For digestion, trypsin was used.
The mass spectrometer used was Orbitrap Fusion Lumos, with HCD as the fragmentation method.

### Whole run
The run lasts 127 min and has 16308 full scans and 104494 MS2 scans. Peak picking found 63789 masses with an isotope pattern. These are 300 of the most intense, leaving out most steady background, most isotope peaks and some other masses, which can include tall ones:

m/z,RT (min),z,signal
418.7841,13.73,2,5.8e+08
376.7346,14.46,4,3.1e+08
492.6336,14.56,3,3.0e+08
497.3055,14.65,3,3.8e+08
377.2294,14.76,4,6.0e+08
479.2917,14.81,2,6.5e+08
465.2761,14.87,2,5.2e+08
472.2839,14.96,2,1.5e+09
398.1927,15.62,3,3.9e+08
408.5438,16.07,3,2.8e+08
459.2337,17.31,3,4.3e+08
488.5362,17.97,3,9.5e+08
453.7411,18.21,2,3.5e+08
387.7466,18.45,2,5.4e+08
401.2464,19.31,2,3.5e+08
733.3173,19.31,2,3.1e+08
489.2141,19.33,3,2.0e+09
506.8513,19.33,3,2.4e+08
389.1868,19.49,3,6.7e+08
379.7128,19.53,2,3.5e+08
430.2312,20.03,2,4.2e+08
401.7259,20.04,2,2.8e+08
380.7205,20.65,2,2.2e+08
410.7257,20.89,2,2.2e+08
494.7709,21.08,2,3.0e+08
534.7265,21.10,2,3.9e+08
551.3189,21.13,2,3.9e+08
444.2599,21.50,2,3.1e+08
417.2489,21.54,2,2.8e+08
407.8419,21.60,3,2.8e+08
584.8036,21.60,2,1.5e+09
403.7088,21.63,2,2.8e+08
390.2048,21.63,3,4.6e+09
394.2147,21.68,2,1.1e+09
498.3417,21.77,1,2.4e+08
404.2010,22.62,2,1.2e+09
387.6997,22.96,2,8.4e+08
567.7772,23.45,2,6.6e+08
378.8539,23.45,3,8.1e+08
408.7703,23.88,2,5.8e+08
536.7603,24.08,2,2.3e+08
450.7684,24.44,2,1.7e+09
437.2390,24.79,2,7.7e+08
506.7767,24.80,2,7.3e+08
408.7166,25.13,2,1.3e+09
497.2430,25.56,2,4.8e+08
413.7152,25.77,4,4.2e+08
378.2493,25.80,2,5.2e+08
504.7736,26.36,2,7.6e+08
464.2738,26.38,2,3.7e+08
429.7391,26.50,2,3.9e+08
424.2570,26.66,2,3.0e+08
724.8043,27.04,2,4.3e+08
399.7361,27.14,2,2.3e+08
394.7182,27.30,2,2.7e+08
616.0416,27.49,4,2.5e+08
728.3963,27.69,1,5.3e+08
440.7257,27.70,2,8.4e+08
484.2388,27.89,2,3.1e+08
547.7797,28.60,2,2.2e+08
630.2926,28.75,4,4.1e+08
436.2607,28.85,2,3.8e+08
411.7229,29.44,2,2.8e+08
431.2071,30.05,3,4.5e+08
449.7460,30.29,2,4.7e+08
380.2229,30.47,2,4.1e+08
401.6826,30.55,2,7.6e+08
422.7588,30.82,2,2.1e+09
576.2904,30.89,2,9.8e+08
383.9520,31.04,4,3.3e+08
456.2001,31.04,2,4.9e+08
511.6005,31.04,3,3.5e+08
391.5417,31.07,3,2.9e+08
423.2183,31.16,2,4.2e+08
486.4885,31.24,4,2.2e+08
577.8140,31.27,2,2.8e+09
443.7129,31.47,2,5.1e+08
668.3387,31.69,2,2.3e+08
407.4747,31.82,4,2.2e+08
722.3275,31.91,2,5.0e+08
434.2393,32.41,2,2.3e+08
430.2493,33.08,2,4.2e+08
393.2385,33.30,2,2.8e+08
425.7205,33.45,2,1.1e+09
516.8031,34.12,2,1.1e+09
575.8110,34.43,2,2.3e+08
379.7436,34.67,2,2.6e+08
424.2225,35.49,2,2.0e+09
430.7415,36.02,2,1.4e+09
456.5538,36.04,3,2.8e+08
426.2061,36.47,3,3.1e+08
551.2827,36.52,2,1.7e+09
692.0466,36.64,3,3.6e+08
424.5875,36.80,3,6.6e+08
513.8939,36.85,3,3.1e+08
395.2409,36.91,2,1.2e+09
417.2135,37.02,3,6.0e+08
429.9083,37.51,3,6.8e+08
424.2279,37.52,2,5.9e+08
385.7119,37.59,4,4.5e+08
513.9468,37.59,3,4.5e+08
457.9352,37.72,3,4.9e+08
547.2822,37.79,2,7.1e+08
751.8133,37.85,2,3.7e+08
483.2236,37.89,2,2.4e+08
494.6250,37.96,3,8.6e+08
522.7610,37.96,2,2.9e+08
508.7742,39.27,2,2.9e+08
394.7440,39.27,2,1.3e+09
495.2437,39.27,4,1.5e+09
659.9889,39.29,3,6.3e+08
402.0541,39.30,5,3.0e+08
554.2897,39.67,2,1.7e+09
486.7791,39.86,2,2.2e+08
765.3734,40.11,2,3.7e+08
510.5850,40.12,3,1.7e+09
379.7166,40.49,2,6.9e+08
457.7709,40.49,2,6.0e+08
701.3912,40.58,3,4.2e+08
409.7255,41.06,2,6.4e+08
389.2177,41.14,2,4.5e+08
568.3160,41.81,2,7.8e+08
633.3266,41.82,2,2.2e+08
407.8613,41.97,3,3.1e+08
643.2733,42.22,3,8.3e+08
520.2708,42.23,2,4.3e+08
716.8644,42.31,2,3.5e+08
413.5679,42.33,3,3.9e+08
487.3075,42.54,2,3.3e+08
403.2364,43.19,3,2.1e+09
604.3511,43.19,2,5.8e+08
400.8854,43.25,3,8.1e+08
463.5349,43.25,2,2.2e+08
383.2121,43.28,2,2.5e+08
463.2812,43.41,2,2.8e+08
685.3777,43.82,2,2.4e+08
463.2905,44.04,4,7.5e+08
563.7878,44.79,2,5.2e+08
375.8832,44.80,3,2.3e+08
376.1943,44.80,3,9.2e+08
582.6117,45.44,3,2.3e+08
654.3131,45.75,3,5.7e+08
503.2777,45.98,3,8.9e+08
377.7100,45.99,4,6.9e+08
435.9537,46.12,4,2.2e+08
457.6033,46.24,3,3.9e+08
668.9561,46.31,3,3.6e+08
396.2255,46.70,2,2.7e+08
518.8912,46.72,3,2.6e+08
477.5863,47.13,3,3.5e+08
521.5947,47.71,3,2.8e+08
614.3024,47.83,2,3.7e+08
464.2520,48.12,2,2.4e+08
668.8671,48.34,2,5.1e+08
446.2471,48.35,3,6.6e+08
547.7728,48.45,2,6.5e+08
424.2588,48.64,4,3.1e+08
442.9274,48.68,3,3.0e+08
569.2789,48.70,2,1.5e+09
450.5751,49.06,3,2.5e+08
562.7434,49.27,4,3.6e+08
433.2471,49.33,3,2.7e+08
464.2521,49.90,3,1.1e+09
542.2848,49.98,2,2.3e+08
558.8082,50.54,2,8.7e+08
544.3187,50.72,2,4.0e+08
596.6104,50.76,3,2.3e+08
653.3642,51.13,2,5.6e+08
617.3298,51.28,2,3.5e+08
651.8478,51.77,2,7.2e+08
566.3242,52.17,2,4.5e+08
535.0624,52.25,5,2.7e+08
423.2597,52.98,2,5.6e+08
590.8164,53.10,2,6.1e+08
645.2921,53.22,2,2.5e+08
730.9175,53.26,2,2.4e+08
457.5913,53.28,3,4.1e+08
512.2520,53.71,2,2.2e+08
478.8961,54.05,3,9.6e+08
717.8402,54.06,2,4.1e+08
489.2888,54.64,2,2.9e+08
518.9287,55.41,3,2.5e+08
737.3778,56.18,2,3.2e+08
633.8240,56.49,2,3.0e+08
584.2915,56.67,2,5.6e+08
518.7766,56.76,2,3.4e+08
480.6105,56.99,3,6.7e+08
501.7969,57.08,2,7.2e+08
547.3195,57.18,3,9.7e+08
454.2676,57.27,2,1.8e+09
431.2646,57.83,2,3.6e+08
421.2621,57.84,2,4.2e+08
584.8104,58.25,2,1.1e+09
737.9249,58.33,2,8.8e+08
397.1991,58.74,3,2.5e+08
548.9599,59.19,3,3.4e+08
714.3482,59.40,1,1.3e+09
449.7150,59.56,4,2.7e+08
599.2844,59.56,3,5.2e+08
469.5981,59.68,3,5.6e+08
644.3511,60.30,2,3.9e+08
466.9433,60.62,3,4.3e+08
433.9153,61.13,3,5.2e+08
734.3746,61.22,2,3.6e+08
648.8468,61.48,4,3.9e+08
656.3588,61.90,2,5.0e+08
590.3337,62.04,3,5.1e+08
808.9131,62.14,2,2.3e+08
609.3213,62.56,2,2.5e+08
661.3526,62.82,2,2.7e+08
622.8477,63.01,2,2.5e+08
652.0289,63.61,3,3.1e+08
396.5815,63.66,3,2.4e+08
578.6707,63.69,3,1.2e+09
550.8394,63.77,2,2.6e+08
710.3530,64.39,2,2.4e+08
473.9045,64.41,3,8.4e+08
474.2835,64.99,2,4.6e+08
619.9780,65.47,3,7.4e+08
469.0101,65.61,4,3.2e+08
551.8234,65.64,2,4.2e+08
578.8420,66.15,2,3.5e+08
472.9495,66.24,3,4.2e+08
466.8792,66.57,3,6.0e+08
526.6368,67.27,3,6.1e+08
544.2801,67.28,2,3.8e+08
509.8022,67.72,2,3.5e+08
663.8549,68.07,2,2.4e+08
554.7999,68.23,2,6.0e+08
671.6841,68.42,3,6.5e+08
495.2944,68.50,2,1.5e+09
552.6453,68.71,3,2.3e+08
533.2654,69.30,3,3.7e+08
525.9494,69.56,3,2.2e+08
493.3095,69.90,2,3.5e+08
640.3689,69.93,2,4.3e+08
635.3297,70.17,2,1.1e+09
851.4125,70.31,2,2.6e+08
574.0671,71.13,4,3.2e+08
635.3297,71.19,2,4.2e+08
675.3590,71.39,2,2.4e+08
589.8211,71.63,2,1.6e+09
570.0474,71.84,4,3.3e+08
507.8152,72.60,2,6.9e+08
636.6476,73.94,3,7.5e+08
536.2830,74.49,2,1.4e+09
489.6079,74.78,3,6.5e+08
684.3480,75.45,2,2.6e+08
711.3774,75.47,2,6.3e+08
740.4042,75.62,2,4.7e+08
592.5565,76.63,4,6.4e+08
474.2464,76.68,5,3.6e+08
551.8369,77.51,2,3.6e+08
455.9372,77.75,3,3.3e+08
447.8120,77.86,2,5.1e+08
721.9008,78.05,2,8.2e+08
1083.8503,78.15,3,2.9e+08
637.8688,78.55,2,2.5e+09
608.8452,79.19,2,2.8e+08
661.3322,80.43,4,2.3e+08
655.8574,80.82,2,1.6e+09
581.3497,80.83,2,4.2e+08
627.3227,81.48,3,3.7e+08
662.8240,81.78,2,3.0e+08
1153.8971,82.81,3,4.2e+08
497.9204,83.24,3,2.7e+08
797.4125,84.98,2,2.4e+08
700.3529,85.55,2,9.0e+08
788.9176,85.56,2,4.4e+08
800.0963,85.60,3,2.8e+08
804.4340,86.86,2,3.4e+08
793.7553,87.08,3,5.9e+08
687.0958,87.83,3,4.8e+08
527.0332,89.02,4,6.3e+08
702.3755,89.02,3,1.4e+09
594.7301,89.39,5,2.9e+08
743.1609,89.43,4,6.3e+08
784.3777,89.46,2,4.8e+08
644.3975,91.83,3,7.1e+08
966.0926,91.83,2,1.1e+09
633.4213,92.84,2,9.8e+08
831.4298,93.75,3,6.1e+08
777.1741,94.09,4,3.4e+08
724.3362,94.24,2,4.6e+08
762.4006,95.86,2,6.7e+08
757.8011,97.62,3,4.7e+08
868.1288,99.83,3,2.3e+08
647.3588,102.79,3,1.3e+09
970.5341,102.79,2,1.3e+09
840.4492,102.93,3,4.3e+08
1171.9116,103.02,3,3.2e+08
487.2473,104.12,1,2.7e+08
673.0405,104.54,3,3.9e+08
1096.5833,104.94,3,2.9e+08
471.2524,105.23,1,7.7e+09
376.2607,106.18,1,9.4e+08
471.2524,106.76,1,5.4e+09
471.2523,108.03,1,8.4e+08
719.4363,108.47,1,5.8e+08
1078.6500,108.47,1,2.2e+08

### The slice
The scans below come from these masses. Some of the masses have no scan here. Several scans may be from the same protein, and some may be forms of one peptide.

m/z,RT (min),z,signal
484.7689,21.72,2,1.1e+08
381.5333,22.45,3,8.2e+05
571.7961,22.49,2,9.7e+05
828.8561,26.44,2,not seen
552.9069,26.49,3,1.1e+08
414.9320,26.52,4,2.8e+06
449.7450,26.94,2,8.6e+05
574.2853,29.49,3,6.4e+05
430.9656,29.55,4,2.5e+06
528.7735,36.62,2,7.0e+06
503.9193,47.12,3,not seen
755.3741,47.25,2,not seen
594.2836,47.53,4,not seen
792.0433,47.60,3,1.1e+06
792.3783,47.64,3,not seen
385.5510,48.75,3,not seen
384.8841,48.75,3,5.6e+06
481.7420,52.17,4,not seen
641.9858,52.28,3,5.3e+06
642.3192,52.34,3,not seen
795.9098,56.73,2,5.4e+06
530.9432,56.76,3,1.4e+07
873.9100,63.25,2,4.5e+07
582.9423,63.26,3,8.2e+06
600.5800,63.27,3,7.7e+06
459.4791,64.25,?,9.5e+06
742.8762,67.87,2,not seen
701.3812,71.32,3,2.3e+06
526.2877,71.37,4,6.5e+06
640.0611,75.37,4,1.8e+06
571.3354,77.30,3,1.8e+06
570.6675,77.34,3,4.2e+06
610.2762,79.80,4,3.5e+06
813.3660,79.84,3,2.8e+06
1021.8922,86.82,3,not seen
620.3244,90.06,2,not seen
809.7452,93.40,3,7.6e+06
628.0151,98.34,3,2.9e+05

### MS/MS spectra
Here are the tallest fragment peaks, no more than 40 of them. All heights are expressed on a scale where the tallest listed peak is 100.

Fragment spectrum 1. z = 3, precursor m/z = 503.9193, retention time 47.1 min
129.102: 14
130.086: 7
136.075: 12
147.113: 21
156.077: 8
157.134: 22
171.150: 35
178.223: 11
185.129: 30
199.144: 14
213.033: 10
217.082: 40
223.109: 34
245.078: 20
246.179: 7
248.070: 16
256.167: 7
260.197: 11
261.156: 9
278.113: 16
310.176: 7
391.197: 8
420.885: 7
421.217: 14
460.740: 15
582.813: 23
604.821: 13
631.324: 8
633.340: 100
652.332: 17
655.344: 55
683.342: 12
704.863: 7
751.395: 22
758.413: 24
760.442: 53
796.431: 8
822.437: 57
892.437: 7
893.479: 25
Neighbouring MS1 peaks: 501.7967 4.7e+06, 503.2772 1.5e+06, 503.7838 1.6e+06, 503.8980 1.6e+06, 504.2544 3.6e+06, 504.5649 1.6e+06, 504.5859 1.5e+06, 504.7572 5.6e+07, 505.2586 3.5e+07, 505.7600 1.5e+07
Best hit: DETMRPSTAFQVK
Confidence: highly likely
Competing matches: none found
Explained peaks: {"y1-18": 129.102, "y1-17": 130.086, "y1": 147.113, "a2": 217.082, "b2": 245.078, "y2": 246.179, "y4^2+": 261.156, "y10^2+": 582.813, "y11^2+": 633.340}

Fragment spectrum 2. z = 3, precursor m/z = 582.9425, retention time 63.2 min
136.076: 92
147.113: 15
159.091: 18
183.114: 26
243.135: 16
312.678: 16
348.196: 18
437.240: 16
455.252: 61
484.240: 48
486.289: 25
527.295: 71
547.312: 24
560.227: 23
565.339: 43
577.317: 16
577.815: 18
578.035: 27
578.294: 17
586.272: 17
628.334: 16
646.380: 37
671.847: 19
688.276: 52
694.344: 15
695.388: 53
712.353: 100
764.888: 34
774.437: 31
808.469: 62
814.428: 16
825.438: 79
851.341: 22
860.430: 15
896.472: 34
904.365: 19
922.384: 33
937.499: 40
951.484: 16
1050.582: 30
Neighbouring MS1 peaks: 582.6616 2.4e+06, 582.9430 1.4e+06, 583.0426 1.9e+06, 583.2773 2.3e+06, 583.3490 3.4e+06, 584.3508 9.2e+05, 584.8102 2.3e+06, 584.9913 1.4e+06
Best hit: VGSEAEDYALEVSSYK
Confidence: highly likely
Competing matches: none found
Explained peaks: {"immonium Y": 136.076, "y1": 147.113, "y4": 484.240, "b7": 688.276, "y6-18": 694.344, "y6": 712.353, "y7": 825.438, "b8": 851.341, "y8": 896.472, "b9-18": 904.365, "b9": 922.384}
Apparently also in the isolation window: RLEQPALYQVALSEK/3 at m/z 582.33, with b4 527.295, y5 547.312, y6 646.380, b6 695.388, y7 774.437, b7 808.469, y8 937.499, y9 1050.582

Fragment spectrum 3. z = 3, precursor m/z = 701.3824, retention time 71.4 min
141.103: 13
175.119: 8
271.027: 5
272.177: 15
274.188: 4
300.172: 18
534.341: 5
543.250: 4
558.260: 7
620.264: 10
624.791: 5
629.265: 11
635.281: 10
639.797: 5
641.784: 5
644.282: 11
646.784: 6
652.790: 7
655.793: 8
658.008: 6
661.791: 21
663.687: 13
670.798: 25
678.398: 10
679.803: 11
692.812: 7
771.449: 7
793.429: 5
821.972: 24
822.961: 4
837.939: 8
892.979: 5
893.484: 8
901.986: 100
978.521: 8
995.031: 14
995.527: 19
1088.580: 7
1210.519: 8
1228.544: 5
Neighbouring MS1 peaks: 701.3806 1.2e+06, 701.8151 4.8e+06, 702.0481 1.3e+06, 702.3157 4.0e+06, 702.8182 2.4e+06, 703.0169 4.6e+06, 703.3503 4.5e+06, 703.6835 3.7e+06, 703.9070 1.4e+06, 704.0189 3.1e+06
Best hit: LWC[+57.0215]TSFRPELVRPALEK
Confidence: highly likely
Competing matches: none found
Explained peaks: {"a2": 272.177, "b2": 300.172, "y16^3+": 663.687, "y13^2+": 771.449, "y14^2+": 821.972, "y15-18^2+": 892.979, "y15-17^2+": 893.484, "y15^2+": 901.986, "b16^2+": 978.521, "y16^2+": 995.031, "y16^2+ isotope": 995.527}

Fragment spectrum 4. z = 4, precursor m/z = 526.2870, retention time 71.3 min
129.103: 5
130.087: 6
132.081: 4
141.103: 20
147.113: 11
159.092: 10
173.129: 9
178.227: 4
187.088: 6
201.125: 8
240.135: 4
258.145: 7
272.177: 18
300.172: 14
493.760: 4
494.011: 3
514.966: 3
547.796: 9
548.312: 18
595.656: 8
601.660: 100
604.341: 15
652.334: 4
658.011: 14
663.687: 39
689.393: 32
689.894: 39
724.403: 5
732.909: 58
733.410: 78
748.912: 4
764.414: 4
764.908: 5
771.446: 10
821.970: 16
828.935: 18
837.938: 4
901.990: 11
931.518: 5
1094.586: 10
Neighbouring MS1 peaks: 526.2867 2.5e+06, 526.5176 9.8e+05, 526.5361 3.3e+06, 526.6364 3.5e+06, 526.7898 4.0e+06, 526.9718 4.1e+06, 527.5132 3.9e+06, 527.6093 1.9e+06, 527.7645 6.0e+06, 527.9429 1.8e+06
The same neutral mass as scan 3, in a different charge state and at about the same time. Recurring here: that scan's b2, y13^2+, y14^2+, y15^2+ and y16^3+.
Best hit: LWC[+57.0215]TSFRPELVRPALEK
Confidence: highly likely
Competing matches: none found
Explained peaks: {"y1-18": 129.103, "y1-17": 130.087, "y1": 147.113, "immonium W": 159.092, "y2-18": 258.145, "a2": 272.177, "b2": 300.172, "y14^3+": 548.312, "y15^3+": 601.660, "y16^3+": 663.687, "y13^2+": 771.446, "y14^2+": 821.970, "y15^2+": 901.990}

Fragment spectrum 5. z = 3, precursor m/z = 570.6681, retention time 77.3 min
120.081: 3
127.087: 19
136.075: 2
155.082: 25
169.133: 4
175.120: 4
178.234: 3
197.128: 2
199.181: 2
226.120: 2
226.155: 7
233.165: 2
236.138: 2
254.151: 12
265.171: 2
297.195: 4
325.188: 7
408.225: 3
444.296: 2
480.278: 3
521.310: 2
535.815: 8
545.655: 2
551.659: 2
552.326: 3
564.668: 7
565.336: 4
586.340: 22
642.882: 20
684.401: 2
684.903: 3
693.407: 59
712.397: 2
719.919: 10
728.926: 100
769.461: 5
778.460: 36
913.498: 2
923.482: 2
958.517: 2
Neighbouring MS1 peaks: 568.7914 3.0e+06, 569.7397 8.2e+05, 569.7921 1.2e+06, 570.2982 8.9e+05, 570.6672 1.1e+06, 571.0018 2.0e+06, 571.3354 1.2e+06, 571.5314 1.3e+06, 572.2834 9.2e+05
Best hit: GPVATLTANRVWGVLR
Confidence: almost certain
Competing matches: none found
Explained peaks: {"a2": 127.087, "b2": 155.082, "int PV-28": 169.133, "y1": 175.120, "int PV": 197.128, "a3": 226.155, "b3-18": 236.138, "b3": 254.151, "a4": 297.195, "b4": 325.188, "b5-18": 408.225, "y4": 444.296, "b6-18": 521.310, "y9^2+": 535.815, "y15^3+": 551.659, "precursor-18^3+": 564.668, "y10^2+": 586.340, "y11^2+": 642.882, "y12-18^2+": 684.401, "y12^2+": 693.407, "y13-18^2+": 719.919, "y13^2+": 728.926, "y14-18^2+": 769.461, "y14^2+": 778.460}

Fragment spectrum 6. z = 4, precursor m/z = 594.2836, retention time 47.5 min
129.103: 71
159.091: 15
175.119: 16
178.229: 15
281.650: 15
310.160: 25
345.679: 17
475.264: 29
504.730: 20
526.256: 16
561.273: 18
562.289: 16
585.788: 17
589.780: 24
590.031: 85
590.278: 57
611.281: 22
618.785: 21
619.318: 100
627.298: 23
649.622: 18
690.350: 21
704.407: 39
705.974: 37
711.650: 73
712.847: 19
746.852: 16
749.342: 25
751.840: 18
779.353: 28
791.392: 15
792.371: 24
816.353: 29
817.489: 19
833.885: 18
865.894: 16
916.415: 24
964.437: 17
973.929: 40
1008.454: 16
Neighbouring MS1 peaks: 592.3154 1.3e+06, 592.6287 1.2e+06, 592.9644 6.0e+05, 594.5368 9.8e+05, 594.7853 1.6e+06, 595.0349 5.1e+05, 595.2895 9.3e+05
Best hit: KIWDTVEEHDIGC[+57.0215]TAGSGKDR
Confidence: almost certain
Competing matches: none found
Explained peaks: {"y4^3+": 159.091, "y1": 175.119, "y5^2+": 281.650, "y6^2+": 310.160, "y7^2+": 345.679, "y4": 475.264, "y10^2+": 504.730, "b4-17": 526.256, "y11^2+": 561.273, "y5": 562.289, "precursor-18^4+": 589.780, "precursor-17^4+": 590.031, "precursor-17^4+ isotope": 590.278, "y17^3+": 611.281, "y12^2+": 618.785, "y6": 619.318, "b10^2+": 627.298, "y18^3+": 649.622, "y7": 690.350, "y19^3+": 711.650, "y20^3+": 749.342, "y14^2+": 751.840, "y8": 791.392, "b13^2+": 792.371, "y15^2+": 816.353, "b14-18^2+": 833.885, "y16^2+": 865.894, "y17^2+": 916.415, "y18^2+": 973.929, "y10": 1008.454}
Apparently also in the isolation window: RVYATILNAGTNTDGSK/3 at m/z 594.31, with b6 704.407, y8 779.353, b7 817.489, y10 964.437

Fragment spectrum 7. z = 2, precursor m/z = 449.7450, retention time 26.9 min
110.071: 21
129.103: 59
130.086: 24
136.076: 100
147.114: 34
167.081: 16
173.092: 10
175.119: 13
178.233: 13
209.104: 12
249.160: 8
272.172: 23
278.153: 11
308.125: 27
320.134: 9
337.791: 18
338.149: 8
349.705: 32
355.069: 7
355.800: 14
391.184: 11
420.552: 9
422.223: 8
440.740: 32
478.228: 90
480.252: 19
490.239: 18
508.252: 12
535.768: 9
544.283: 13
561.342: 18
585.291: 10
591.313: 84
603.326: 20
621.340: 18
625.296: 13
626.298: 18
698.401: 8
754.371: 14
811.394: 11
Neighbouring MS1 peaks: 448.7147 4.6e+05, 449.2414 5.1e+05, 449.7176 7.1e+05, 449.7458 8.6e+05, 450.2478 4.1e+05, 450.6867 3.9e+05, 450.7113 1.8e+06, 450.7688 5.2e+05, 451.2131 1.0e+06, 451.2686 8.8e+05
Best hit: EAHAVLMK
Confidence: almost certain
Competing matches: none found
Explained peaks: {"immonium H": 110.071, "y1-18": 129.103, "y1-17": 130.086, "y1": 147.114, "a2": 173.092, "y2": 278.153, "b3-18": 320.134, "b3": 338.149, "y6^2+": 349.705, "precursor-18^2+": 440.740, "b5-18": 490.239, "b5": 508.252, "y5": 561.342, "b6-18": 603.326, "b6": 621.340, "y6": 698.401}

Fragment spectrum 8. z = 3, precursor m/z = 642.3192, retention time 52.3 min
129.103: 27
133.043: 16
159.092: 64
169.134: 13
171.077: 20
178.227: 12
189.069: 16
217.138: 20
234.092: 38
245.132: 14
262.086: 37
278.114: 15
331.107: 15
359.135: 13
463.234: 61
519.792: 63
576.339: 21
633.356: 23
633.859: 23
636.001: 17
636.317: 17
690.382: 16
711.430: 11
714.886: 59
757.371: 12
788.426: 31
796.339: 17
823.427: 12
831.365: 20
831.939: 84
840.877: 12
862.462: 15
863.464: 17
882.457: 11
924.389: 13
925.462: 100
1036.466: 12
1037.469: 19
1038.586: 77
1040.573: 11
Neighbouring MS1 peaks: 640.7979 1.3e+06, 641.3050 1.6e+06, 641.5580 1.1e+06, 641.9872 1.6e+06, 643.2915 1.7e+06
Best hit: C[+57.0215]TSFYNLPTEHASLRK selected as M+1
Confidence: almost certain
Competing matches: none found
Explained peaks: {"y1-18": 129.103, "a1": 133.043, "a2": 234.092, "b2": 262.086, "int YN": 278.114, "b3-18": 331.107, "y9^2+": 519.792, "y10^2+": 576.339, "y11^2+": 633.356, "y11^2+ isotope": 633.859, "precursor-17^3+": 636.317, "y6": 711.430, "y12^2+": 714.886, "y13^2+": 788.426, "y14-17^2+": 823.427, "y14^2+": 831.939, "y15^2+": 882.457, "y9": 1038.586}

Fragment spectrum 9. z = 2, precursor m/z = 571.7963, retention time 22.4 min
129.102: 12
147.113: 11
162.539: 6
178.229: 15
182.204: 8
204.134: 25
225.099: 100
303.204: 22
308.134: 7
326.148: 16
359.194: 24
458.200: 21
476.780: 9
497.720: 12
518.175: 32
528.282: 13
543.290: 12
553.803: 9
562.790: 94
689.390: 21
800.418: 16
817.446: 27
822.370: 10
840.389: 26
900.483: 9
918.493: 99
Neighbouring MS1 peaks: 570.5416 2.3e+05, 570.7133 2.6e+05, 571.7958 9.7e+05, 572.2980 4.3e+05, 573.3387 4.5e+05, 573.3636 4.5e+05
Best hit: SHTQGSLEVGK
Confidence: almost certain
Competing matches: none found
Explained peaks: {"y1-18": 129.102, "y1": 147.113, "y2": 204.134, "b2": 225.099, "y3": 303.204, "b3-18": 308.134, "b3": 326.148, "y10^2+": 528.282, "precursor-18^2+": 562.790, "y7": 689.390, "y8-17": 800.418, "y8": 817.446, "b8-18": 822.370, "b8": 840.389, "y9-18": 900.483, "y9": 918.493}

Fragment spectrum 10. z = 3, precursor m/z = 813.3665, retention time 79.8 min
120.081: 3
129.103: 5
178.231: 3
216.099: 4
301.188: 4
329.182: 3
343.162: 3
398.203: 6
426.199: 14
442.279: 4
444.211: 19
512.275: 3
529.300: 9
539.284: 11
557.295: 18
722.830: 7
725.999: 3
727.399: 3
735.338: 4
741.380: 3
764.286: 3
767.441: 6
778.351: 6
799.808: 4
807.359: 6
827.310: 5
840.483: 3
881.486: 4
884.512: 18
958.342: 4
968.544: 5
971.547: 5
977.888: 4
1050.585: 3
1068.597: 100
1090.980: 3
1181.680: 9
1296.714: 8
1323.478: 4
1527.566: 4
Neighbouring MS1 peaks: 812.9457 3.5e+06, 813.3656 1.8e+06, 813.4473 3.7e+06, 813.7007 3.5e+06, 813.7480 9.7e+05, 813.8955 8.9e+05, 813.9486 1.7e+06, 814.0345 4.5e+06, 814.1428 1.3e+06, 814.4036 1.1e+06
Best hit: KELLDQLAGFSDYMHTHGC[+57.0215]ES
Confidence: highly likely
Competing matches: none found
Explained peaks: {"immonium F": 120.081, "b6": 727.399, "y13^2+": 764.286, "y14^2+": 799.808, "precursor-18^3+": 807.359, "y7": 827.310, "b7": 840.483, "y8": 958.342, "b9": 968.544, "y17^2+": 977.888, "y19^2+": 1090.980, "y11": 1323.478, "y13": 1527.566}
Apparently also in the isolation window: TGGLDLPSPPTDTLLK/2 at m/z 812.95, with b3 216.099, b4 329.182, b5 444.211, b6 557.295, b8 741.380, y8 884.512, y9 971.547, y10 1068.597, y11 1181.680, y12 1296.714

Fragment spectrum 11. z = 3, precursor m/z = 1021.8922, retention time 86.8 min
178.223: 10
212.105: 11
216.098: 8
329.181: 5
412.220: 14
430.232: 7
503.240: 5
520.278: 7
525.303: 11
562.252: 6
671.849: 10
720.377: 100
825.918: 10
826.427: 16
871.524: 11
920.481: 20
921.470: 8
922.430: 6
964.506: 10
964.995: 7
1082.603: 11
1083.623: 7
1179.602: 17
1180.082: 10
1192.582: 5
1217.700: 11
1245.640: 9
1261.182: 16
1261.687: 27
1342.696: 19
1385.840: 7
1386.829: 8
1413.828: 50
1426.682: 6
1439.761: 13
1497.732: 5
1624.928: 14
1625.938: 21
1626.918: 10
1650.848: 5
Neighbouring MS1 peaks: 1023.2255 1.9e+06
Best hit: SQLTIPGPRPAVPVPNPPPIDPASLEEFK
Confidence: highly likely
Competing matches: none found
Explained peaks: {"int PN": 212.105, "b2": 216.098, "b3": 329.181, "y7^2+": 412.220, "b4": 430.232, "int PPPID": 520.278, "b5-18": 525.303, "y12^2+": 671.849, "y13^2+": 720.377, "y15^2+": 825.918, "y8": 920.481, "y18-18^2+": 964.506, "y18-17^2+": 964.995, "b12": 1217.700, "y11": 1245.640, "y24^2+": 1261.182, "y24^2+ isotope": 1261.687, "y12": 1342.696, "a14": 1385.840, "b14": 1413.828, "y13": 1439.761, "b16": 1624.928, "b16 isotope": 1625.938, "y15": 1650.848}
Apparently also in the isolation window: GTTGTQASFLQLFEGDDQK/2 at m/z 1021.99, with y5 562.252, y10 1192.582, y12 1426.682, y13 1497.732

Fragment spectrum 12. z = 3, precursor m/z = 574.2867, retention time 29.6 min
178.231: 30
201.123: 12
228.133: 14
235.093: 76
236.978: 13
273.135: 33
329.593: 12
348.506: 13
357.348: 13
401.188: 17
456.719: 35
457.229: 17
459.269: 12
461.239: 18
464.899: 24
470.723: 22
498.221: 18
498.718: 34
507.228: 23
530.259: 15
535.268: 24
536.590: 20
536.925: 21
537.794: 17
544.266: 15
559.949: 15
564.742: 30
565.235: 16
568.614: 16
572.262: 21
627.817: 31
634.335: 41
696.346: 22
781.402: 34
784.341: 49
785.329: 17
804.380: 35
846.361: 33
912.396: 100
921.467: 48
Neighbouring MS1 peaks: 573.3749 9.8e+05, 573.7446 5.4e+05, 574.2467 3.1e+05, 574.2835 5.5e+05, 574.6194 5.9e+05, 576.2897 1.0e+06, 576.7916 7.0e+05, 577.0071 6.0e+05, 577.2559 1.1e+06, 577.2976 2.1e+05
Best hit: ISEHAAHGHFVTC[+57.0215]VR
Confidence: almost certain
Competing matches: none found
Explained peaks: {"b2": 201.123, "b9^2+": 470.723, "y4": 535.268, "y14^3+": 536.590, "y14^3+ isotope": 536.925, "b10^2+": 544.266, "precursor-17^3+": 568.614, "y11^2+": 627.817, "y5": 634.335, "y12^2+": 696.346, "y6": 781.402, "y14^2+": 804.380}

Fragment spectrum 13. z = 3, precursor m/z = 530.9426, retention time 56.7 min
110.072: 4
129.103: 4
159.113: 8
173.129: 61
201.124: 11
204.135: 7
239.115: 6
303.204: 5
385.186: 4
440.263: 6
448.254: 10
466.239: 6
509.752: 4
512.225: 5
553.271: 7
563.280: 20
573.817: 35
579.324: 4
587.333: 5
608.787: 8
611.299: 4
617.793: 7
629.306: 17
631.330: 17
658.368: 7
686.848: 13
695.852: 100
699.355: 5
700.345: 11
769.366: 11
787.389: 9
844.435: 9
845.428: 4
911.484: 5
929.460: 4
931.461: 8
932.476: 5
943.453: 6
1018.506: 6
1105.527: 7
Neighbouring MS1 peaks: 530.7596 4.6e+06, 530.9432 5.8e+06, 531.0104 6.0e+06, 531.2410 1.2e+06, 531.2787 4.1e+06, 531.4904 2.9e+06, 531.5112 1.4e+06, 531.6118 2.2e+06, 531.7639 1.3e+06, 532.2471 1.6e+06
Best hit: SIEDLRNTVDSVSR
Confidence: highly likely
Competing matches: none found
Explained peaks: {"a2": 173.129, "b2": 201.124, "y4": 448.254, "y5": 563.280, "y10^2+": 573.817, "y11^2+": 631.330, "y12-18^2+": 686.848, "y12^2+": 695.852, "b13-17^2+": 700.345}
Apparently also in the isolation window: HTFSGVASVESSSGEAFHVGK/4 at m/z 530.76, with y2 204.135, b2 239.115, y3 303.204, y4 440.263, y5 587.333, b6 629.306, y6 658.368, y8 844.435, y9 931.461, y11 1105.527

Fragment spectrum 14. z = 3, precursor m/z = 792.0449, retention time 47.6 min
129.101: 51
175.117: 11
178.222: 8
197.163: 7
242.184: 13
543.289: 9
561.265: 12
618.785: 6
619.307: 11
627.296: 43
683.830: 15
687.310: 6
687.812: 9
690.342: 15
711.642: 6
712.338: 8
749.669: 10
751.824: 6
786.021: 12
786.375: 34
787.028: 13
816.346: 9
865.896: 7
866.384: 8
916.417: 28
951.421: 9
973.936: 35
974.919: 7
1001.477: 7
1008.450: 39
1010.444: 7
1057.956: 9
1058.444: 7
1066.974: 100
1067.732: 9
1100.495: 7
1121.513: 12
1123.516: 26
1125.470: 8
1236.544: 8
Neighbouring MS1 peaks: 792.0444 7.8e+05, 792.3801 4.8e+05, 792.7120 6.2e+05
Same neutral mass as scan 6, at another charge and at about the same time. Recurring here: scan 6's y11^2+, y12^2+, y14^2+, y15^2+, y16^2+, y17^2+, y18^2+ and y19^3+.
Best hit: KIWDTVEEHDIGC[+57.0215]TAGSGKDR
Confidence: almost certain
Competing matches: none found
Explained peaks: {"y1": 175.117, "b2": 242.184, "b4": 543.289, "y11^2+": 561.265, "y12^2+": 618.785, "y6": 619.307, "b10^2+": 627.296, "b11^2+": 683.830, "y13^2+": 687.310, "y13^2+ isotope": 687.812, "y7": 690.342, "y19^3+": 711.642, "b12^2+": 712.338, "y14^2+": 751.824, "precursor-18^3+": 786.021, "precursor-17^3+": 786.375, "y15^2+": 816.346, "y16^2+": 865.896, "y17^2+": 916.417, "y9": 951.421, "y18^2+": 973.936, "b8": 1001.477, "y10": 1008.450, "y19-18^2+": 1057.956, "y19-17^2+": 1058.444, "y19^2+": 1066.974, "b20^2+": 1100.495, "b9-17": 1121.513, "y20^2+": 1123.516, "y12": 1236.544}

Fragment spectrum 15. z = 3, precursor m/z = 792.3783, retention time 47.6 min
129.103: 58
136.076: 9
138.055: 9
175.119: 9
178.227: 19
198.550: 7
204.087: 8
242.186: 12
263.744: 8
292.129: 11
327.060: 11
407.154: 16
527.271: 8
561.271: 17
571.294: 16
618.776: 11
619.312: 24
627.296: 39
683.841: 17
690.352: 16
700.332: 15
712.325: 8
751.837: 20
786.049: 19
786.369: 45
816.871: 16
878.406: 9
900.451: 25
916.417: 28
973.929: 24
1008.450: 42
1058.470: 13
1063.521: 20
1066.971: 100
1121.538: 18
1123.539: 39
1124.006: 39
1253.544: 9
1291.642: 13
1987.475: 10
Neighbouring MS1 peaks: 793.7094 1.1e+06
Best hit: KIWDTVEEHDIGC[+57.0215]TAGSGKDR selected as M+1
Confidence: almost certain
Competing matches: none found
Explained peaks: {"y1": 175.119, "b2": 242.186, "y11^2+": 561.271, "y12^2+": 618.776, "y6": 619.312, "b10^2+": 627.296, "b11^2+": 683.841, "y7": 690.352, "y14^2+": 751.837, "precursor-17^3+": 786.369, "b15^2+": 878.406, "y17^2+": 916.417, "y18^2+": 973.929, "y10": 1008.450, "y19^2+": 1066.971, "y11": 1121.538}

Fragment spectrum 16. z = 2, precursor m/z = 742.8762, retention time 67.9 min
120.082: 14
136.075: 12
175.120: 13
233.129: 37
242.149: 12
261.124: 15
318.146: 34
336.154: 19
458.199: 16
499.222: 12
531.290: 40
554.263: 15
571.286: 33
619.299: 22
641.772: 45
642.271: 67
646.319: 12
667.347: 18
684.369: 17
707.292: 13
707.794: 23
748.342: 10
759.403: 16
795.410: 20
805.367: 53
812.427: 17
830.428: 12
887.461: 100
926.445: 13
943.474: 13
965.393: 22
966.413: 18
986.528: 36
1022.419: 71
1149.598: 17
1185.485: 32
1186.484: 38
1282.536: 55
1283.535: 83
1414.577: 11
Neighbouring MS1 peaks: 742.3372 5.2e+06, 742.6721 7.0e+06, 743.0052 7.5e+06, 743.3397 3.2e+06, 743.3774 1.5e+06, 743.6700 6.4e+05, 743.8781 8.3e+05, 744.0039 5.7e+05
Best hit: TSFYVGALDPTASR
Confidence: almost certain
Competing matches: none found
Explained peaks: {"immonium F": 120.082, "immonium Y": 136.075, "y1": 175.120, "int GAL": 242.149, "b3-18": 318.146, "b3": 336.154, "b4": 499.222, "y5": 531.290, "y6": 646.319, "y7": 759.403, "y8-18": 812.427, "y8": 830.428, "y9": 887.461, "y10": 986.528, "y11": 1149.598}

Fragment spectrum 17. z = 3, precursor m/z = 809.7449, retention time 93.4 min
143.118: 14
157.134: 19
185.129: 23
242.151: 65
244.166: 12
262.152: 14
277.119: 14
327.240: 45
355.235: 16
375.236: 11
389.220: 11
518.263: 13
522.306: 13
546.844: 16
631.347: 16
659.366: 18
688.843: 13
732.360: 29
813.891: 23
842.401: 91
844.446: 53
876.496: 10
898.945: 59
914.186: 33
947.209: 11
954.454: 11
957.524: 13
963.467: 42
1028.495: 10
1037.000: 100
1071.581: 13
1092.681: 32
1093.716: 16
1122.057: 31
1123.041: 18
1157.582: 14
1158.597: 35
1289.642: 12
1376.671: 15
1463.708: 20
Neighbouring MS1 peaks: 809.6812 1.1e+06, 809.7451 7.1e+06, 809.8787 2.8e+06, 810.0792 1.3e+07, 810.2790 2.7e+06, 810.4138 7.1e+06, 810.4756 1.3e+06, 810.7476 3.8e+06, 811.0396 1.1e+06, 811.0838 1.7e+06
Best hit: IAGIFELGYSSMSNIGQHFISR
Confidence: almost certain
Competing matches: none found
Explained peaks: {"a2": 157.134, "b2": 185.129, "b3": 242.151, "y2": 262.152, "int FE": 277.119, "a4": 327.240, "b4": 355.235, "y3": 375.236, "int AGIF": 389.220, "y4": 522.306, "b6": 631.347, "y5": 659.366, "y12^2+": 688.843, "y13^2+": 732.360, "y14^2+": 813.891, "y15^2+": 842.401, "y7": 844.446, "y16^2+": 898.945, "y17-18^2+": 954.454, "y8": 957.524, "y17^2+": 963.467, "y18-17^2+": 1028.495, "y18^2+": 1037.000, "y9": 1071.581, "y20^2+": 1122.057, "y21^2+": 1157.582, "y10": 1158.597, "y11": 1289.642, "y12": 1376.671, "y13": 1463.708}

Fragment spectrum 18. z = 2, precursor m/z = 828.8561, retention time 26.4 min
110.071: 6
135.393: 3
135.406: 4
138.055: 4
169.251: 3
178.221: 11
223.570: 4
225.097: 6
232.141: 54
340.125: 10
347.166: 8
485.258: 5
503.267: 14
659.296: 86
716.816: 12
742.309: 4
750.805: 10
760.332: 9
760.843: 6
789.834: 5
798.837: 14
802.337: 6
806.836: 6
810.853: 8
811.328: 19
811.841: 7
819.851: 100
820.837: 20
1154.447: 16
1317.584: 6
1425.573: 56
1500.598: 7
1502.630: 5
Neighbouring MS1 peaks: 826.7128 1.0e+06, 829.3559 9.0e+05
Best hit: HSDGSYSTFGDRDGR
Confidence: highly likely
Competing matches: none found
Explained peaks: {"immonium H": 110.071, "b2": 225.097, "y2": 232.141, "b3": 340.125, "y3": 347.166, "y4-18": 485.258, "y4": 503.267, "y12^2+": 659.296, "y13^2+": 716.816, "y14^2+": 760.332, "precursor-18^2+": 819.851, "b11": 1154.447, "y12": 1317.584, "b13": 1425.573, "y14-17": 1502.630}

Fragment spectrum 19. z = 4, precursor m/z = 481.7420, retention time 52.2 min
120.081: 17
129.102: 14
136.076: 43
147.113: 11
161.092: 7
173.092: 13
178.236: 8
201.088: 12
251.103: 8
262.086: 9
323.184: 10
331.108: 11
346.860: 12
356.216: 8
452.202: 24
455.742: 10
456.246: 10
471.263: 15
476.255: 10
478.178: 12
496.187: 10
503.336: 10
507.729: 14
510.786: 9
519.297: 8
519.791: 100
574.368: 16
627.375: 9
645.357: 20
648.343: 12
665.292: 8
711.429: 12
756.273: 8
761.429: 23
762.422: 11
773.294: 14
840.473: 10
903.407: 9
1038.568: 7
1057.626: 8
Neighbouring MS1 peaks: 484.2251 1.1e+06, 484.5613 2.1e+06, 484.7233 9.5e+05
Best hit: C[+57.0215]TSFYNLPTEHASLRK
Confidence: almost certain
Competing matches: none found
Explained peaks: {"immonium F": 120.081, "y1-18": 129.102, "immonium Y": 136.076, "y1": 147.113, "b2": 262.086, "b3-18": 331.108, "y9^3+": 346.860, "y6^2+": 356.216, "y8^2+": 471.263, "b4-18": 478.178, "b4": 496.187, "y4": 503.336, "y9-18^2+": 510.786, "y9^2+": 519.791, "y5": 574.368, "y6": 711.429, "b6-17": 756.273, "b6": 773.294, "y7": 840.473, "y9": 1038.568}

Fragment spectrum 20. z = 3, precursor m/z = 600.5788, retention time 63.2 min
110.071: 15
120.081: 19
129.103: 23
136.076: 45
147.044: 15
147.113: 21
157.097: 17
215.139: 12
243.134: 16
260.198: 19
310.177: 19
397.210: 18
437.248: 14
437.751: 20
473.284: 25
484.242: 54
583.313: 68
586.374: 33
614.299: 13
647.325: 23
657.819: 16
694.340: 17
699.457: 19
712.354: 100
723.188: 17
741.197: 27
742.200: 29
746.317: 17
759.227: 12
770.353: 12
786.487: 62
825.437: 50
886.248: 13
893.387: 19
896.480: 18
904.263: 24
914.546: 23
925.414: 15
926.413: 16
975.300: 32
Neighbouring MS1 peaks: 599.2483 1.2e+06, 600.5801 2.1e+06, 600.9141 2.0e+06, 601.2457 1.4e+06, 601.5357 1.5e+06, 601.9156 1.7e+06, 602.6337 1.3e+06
Against scan 2, the neutral mass is about 52.91 Da heavier. Recurring here: that scan's y1, y4, y6, y7 and y8. Moved by the same mass: scan 2's b7 to 741.197, b8 to 904.263, b9 to 975.300.
Best hit: VGSEAEDYALEVSSYK with an iron(III) ion in place of three protons (+52.911 Da); the site is not settled
Confidence: highly likely
Competing matches: none found
Explained peaks: {"a2": 129.103, "immonium Y": 136.076, "y1": 147.113, "b2": 157.097, "int LE-28": 215.139, "int LE": 243.134, "y2": 310.177, "y3": 397.210, "y4": 484.242, "y5": 583.313, "y6-18": 694.340, "y6": 712.354, "b7-18": 723.188, "b7": 741.197, "y7": 825.437, "b8-18": 886.248, "y8": 896.480, "b8": 904.263, "b9": 975.300}

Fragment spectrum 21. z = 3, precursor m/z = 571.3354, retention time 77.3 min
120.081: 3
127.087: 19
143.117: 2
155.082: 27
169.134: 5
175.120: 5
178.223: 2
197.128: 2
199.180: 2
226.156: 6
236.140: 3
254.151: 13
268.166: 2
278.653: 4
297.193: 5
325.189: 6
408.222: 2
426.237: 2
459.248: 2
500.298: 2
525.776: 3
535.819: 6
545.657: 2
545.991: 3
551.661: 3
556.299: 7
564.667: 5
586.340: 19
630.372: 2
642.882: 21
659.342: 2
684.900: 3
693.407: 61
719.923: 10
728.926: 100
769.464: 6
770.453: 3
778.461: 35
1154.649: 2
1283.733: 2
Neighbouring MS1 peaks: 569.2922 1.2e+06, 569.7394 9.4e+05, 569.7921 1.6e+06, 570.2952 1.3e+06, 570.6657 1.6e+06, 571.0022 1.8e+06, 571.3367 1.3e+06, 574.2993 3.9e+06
Best hit: GPVATLTANRVWGVLR selected as M+2
Confidence: almost certain
Competing matches: none found
Explained peaks: {"a2": 127.087, "b2": 155.082, "int PV-28": 169.134, "y1": 175.120, "int PV": 197.128, "a3": 226.156, "b3-18": 236.140, "b3": 254.151, "int PVA": 268.166, "a4": 297.193, "b4": 325.189, "b5-18": 408.222, "b5": 426.237, "y8^2+": 500.298, "y9^2+": 535.819, "y15^3+": 551.661, "int NRVW": 556.299, "precursor-18^3+": 564.667, "y10^2+": 586.340, "y5": 630.372, "y11^2+": 642.882, "y12-17^2+": 684.900, "y12^2+": 693.407, "y13-18^2+": 719.923, "y13^2+": 728.926, "y14^2+": 778.461, "y10-17": 1154.649}

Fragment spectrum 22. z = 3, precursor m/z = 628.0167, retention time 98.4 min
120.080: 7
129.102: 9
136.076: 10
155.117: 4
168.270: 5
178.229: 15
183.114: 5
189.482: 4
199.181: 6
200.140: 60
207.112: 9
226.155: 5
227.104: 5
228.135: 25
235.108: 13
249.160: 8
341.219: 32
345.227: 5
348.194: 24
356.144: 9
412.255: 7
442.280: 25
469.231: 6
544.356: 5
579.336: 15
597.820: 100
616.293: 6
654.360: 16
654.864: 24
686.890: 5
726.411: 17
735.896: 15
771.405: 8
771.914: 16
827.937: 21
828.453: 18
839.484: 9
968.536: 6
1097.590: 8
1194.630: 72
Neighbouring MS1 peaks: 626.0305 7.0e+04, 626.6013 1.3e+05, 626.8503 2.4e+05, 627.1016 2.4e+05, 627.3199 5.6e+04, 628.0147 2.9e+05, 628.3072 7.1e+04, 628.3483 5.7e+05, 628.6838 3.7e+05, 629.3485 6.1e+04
Best hit: NLLAYLPEELFHPLGR
Confidence: almost certain
Competing matches: none found
Explained peaks: {"immonium F": 120.080, "immonium Y": 136.076, "a2": 200.140, "int AY-28": 207.112, "int PE": 227.104, "b2": 228.135, "int AY": 235.108, "b3": 341.219, "y3": 345.227, "int LAY": 348.194, "int PEE": 356.144, "b4": 412.255, "y4": 442.280, "int LPEE": 469.231, "y5": 579.336, "y10^2+": 597.820, "y11^2+": 654.360, "y11^2+ isotope": 654.864, "y6": 726.411, "y12^2+": 735.896, "y13^2+": 771.405, "y14^2+": 827.937, "y7": 839.484, "y8": 968.536, "y9": 1097.590, "y10": 1194.630}

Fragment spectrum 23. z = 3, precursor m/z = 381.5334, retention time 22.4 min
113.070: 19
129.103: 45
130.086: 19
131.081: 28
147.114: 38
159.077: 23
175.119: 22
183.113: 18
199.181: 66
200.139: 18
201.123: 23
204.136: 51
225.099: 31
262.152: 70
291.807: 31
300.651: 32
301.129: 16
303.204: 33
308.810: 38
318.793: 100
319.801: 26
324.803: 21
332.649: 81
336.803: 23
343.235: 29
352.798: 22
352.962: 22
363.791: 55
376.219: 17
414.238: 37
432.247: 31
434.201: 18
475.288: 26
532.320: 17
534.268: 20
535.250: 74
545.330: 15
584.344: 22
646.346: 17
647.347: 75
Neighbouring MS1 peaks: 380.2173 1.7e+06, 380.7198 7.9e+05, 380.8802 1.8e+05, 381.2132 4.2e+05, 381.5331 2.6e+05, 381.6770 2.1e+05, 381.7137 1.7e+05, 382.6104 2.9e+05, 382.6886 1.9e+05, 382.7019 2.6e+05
The same neutral mass as scan 9, at another charge and at about the same time. Recurring here: scan 9's b2, y1, y2 and y3.
Best hit: SHTQGSLEVGK
Confidence: almost certain
Competing matches: none found
Explained peaks: {"y1-18": 129.103, "y1-17": 130.086, "y1": 147.114, "y2": 204.136, "b2": 225.099, "y3": 303.204, "y4-18": 414.238, "y4": 432.247, "y5": 545.330}

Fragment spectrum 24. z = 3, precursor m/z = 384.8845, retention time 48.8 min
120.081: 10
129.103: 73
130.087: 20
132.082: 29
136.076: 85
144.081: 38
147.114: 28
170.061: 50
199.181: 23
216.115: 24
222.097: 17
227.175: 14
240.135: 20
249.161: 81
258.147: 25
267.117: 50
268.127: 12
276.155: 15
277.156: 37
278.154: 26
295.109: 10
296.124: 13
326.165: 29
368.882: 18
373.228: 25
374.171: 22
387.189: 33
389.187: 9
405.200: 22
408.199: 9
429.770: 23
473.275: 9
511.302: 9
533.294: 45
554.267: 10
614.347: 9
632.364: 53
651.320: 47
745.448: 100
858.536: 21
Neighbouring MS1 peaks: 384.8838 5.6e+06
Best hit: MYLLVKEEK
Confidence: almost certain
Competing matches: none found
Explained peaks: {"y1-18": 129.103, "y1-17": 130.087, "immonium Y": 136.076, "y1": 147.114, "int LL-28": 199.181, "int LL": 227.175, "int YL-28": 249.161, "y2-18": 258.147, "a2": 267.117, "y2": 276.155, "int YL": 277.156, "b2": 295.109, "y6^2+": 373.228, "y3-18": 387.189, "y3": 405.200, "b3": 408.199, "y7^2+": 429.770, "y8^2+": 511.302, "y4": 533.294, "y5-18": 614.347, "y5": 632.364, "y6": 745.448, "y7": 858.536}

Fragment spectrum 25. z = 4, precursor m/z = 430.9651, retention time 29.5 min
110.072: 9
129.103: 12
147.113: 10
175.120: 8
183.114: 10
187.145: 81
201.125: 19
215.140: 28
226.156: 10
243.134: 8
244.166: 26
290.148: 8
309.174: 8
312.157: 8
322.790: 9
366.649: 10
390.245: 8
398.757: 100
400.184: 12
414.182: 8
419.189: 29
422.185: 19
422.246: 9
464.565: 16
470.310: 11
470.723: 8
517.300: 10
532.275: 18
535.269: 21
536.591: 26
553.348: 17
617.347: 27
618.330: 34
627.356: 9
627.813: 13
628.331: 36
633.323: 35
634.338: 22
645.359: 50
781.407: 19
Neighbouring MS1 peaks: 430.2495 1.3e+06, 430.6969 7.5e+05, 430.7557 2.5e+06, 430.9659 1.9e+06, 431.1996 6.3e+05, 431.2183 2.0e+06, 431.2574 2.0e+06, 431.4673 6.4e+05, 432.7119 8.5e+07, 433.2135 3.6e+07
The same neutral mass as scan 12, at another charge and at about the same time. Shared peaks include that scan's b2, b9^2+, y4, y5, y6, y11^2+ and y14^3+.
Best hit: ISEHAAHGHFVTC[+57.0215]VR
Confidence: almost certain
Competing matches: none found
Explained peaks: {"immonium H": 110.072, "y1": 175.120, "b2-18": 183.114, "b2": 201.125, "b3-18": 312.157, "y12^3+": 464.565, "b9^2+": 470.723, "y4": 535.269, "y14^3+": 536.591, "y11^2+": 627.813, "y5": 634.338, "y6": 781.407}

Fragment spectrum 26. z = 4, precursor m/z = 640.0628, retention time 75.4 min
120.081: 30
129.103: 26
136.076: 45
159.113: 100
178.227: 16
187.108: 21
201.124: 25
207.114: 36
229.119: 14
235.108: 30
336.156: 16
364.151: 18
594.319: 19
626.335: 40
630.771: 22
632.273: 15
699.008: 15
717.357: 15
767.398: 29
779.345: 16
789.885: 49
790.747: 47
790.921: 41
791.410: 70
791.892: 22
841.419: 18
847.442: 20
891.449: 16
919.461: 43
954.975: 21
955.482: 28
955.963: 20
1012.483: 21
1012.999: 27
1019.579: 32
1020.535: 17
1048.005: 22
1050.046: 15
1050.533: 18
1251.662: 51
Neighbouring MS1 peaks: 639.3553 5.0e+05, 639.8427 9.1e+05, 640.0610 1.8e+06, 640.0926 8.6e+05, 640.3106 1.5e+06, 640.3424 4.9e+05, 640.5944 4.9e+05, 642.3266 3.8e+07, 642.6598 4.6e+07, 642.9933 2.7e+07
Best hit: YAEVADAGSIFMDHFTDRDKLR
Confidence: highly likely
Competing matches: none found
Explained peaks: {"immonium F": 120.081, "immonium Y": 136.076, "a2": 207.114, "b2": 235.108, "a3": 336.156, "b3": 364.151, "y9^2+": 594.319, "y18^3+": 699.008, "y11^2+": 717.357, "y15^2+": 919.461, "y16^2+": 954.975, "y16^2+ isotope": 955.482, "y17^2+": 1012.483, "y18^2+": 1048.005}

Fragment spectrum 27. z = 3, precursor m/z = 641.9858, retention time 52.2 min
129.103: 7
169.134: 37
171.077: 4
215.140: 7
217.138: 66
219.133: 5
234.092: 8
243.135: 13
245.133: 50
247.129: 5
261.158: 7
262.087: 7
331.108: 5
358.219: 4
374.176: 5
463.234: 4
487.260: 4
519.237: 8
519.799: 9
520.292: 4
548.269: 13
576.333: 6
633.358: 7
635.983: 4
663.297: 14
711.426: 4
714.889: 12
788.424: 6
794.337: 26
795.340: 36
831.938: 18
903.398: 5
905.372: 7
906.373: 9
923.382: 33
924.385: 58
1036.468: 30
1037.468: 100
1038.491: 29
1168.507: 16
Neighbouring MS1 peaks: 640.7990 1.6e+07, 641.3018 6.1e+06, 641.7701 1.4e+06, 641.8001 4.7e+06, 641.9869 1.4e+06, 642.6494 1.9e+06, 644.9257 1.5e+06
The same neutral mass as scan 19, in a different charge state and at about the same time. Recurring here: scan 19's b2, y6 and y9^2+.
Best hit: C[+57.0215]TSFYNLPTEHASLRK
Confidence: highly likely
Competing matches: none found
Explained peaks: {"y1-18": 129.103, "a2": 234.092, "b2": 262.087, "b3-18": 331.108, "y9^2+": 519.799, "y10^2+": 576.333, "y11^2+": 633.358, "precursor-18^3+": 635.983, "y6": 711.426, "y12^2+": 714.889, "y13^2+": 788.424, "y14^2+": 831.938}

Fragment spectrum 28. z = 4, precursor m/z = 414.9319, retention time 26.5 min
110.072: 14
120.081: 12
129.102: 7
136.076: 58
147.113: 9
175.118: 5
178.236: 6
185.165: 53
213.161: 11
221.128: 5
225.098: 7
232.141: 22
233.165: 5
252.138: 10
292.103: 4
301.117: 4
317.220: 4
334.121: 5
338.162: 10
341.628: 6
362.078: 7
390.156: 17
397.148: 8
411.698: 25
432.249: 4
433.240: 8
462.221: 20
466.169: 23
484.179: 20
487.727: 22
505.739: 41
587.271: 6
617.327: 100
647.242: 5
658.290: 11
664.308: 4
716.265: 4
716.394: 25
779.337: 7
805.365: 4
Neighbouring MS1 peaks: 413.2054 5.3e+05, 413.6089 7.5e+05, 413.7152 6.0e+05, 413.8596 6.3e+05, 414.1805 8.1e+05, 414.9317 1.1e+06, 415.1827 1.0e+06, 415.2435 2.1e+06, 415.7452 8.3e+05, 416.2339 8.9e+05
Best hit: HSDGSYSTFGDRDGR
Confidence: almost certain
Competing matches: none found
Explained peaks: {"immonium H": 110.072, "immonium F": 120.081, "immonium Y": 136.076, "y1": 175.118, "b2": 225.098, "y2": 232.141, "y4^2+": 252.138, "y6^2+": 338.162, "b4": 397.148, "y7^2+": 411.698, "y8^2+": 462.221, "b5-18": 466.169, "b5": 484.179, "y9^2+": 505.739, "y10^2+": 587.271, "b6": 647.242, "y6-17": 658.290, "b7-18": 716.265, "y7-17": 805.365}
Apparently also in the isolation window: LVGQDVAK/2 at m/z 415.24, with y1 147.113, b2 213.161, y3 317.220, y4 432.249, y6 617.327, y7 716.394

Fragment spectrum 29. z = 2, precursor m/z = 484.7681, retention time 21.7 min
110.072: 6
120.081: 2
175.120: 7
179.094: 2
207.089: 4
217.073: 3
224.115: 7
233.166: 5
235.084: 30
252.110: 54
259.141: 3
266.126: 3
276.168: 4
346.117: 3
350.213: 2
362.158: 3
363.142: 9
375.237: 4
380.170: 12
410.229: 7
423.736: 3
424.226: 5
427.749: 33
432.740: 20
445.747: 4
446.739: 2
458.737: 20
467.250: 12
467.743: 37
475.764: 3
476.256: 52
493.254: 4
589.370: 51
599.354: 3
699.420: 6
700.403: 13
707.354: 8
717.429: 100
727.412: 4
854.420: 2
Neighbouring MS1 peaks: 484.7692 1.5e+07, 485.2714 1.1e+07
Best hit: NHQLTVTR
Confidence: almost certain
Competing matches: none found
Explained peaks: {"immonium H": 110.072, "y1": 175.120, "a2": 224.115, "b2-17": 235.084, "b2": 252.110, "y2-17": 259.141, "int HQ": 266.126, "y2": 276.168, "y6-18^2+": 350.213, "b3-18": 362.158, "b3-17": 363.142, "y3": 375.237, "b3": 380.170, "y7^2+": 427.749, "precursor-18^2+": 475.764, "precursor-17^2+": 476.256, "b4": 493.254, "y5": 589.370, "y6-18": 699.420, "y6-17": 700.403, "y6": 717.429}

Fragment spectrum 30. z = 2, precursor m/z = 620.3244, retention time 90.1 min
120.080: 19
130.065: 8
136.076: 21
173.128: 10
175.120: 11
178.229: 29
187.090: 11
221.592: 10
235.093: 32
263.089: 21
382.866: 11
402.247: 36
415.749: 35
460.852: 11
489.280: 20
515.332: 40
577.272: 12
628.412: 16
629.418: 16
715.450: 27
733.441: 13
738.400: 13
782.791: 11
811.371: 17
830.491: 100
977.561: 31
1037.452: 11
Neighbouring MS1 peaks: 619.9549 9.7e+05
Best hit: MMFPIFLGQR
Confidence: highly likely
Competing matches: none found
Explained peaks: {"immonium F": 120.080, "y1": 175.120, "a2": 235.093, "b2": 263.089, "y7^2+": 415.749, "y8^2+": 489.280, "y6": 733.441, "y7": 830.491, "y8": 977.561}

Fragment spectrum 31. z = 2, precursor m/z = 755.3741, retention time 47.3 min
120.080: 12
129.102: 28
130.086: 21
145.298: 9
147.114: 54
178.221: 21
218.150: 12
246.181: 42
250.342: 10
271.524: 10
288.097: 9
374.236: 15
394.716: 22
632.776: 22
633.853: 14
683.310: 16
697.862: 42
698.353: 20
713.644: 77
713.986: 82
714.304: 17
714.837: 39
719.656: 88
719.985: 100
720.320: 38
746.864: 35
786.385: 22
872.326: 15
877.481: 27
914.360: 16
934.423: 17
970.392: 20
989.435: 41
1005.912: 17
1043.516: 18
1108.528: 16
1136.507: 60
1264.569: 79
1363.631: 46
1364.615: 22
Best hit: DETMRPSTAFQVK
Confidence: almost certain
Competing matches: none found
Explained peaks: {"immonium F": 120.080, "y1-18": 129.102, "y1-17": 130.086, "y1": 147.114, "y2": 246.181, "y3": 374.236, "b11^2+": 632.776, "y12^2+": 697.862, "precursor-17^2+": 746.864, "y8": 877.481, "b9": 989.435, "b10": 1136.507, "b11": 1264.569, "b12": 1363.631}

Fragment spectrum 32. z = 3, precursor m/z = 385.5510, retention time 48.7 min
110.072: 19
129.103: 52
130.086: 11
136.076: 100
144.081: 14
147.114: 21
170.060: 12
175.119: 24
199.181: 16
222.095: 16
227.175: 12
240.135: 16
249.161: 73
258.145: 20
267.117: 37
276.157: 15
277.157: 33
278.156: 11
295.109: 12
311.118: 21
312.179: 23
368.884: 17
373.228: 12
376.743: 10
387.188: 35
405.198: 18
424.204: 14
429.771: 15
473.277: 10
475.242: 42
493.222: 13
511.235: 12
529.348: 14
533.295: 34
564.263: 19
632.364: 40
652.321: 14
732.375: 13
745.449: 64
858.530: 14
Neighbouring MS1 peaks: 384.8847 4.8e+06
Best hit: MYLLVKEEK selected as M+2
Confidence: almost certain
Competing matches: none found
Explained peaks: {"y1-18": 129.103, "y1-17": 130.086, "immonium Y": 136.076, "y1": 147.114, "int LL-28": 199.181, "int LL": 227.175, "int YL-28": 249.161, "y2-18": 258.145, "a2": 267.117, "y2": 276.157, "int YL": 277.157, "b2": 295.109, "y6^2+": 373.228, "y3-18": 387.188, "y3": 405.198, "y7^2+": 429.771, "y4": 533.295, "y5": 632.364, "y6": 745.449, "y7": 858.530}

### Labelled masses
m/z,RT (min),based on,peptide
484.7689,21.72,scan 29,NHQLTVTR
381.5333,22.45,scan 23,SHTQGSLEVGK
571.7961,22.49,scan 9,SHTQGSLEVGK
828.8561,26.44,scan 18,HSDGSYSTFGDRDGR
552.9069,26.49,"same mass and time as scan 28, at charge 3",HSDGSYSTFGDRDGR
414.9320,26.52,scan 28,HSDGSYSTFGDRDGR
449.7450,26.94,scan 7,EAHAVLMK
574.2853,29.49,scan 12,ISEHAAHGHFVTC[+57.0215]VR
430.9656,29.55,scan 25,ISEHAAHGHFVTC[+57.0215]VR
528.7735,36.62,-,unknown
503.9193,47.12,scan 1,DETMRPSTAFQVK
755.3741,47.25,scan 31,DETMRPSTAFQVK
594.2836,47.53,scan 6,KIWDTVEEHDIGC[+57.0215]TAGSGKDR
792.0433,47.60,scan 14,KIWDTVEEHDIGC[+57.0215]TAGSGKDR
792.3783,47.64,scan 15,KIWDTVEEHDIGC[+57.0215]TAGSGKDR selected as M+1
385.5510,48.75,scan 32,MYLLVKEEK selected as M+2
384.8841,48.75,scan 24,MYLLVKEEK
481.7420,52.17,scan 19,C[+57.0215]TSFYNLPTEHASLRK
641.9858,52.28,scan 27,C[+57.0215]TSFYNLPTEHASLRK
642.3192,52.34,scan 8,C[+57.0215]TSFYNLPTEHASLRK selected as M+1
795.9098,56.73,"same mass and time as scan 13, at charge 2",SIEDLRNTVDSVSR
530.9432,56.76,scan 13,SIEDLRNTVDSVSR
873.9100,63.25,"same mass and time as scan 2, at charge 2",VGSEAEDYALEVSSYK
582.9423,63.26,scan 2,VGSEAEDYALEVSSYK
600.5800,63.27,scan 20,"VGSEAEDYALEVSSYK, carrying an iron(III) ion in place of three protons (+52.911 Da) at an undetermined site"
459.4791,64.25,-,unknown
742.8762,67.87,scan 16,TSFYVGALDPTASR
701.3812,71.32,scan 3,LWC[+57.0215]TSFRPELVRPALEK
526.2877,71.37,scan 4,LWC[+57.0215]TSFRPELVRPALEK
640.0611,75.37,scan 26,YAEVADAGSIFMDHFTDRDKLR
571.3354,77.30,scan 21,GPVATLTANRVWGVLR selected as M+2
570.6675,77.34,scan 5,GPVATLTANRVWGVLR
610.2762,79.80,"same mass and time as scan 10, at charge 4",KELLDQLAGFSDYMHTHGC[+57.0215]ES
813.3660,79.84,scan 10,KELLDQLAGFSDYMHTHGC[+57.0215]ES
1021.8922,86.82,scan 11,SQLTIPGPRPAVPVPNPPPIDPASLEEFK
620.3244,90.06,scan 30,MMFPIFLGQR
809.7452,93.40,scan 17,IAGIFELGYSSMSNIGQHFISR
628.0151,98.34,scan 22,NLLAYLPEELFHPLGR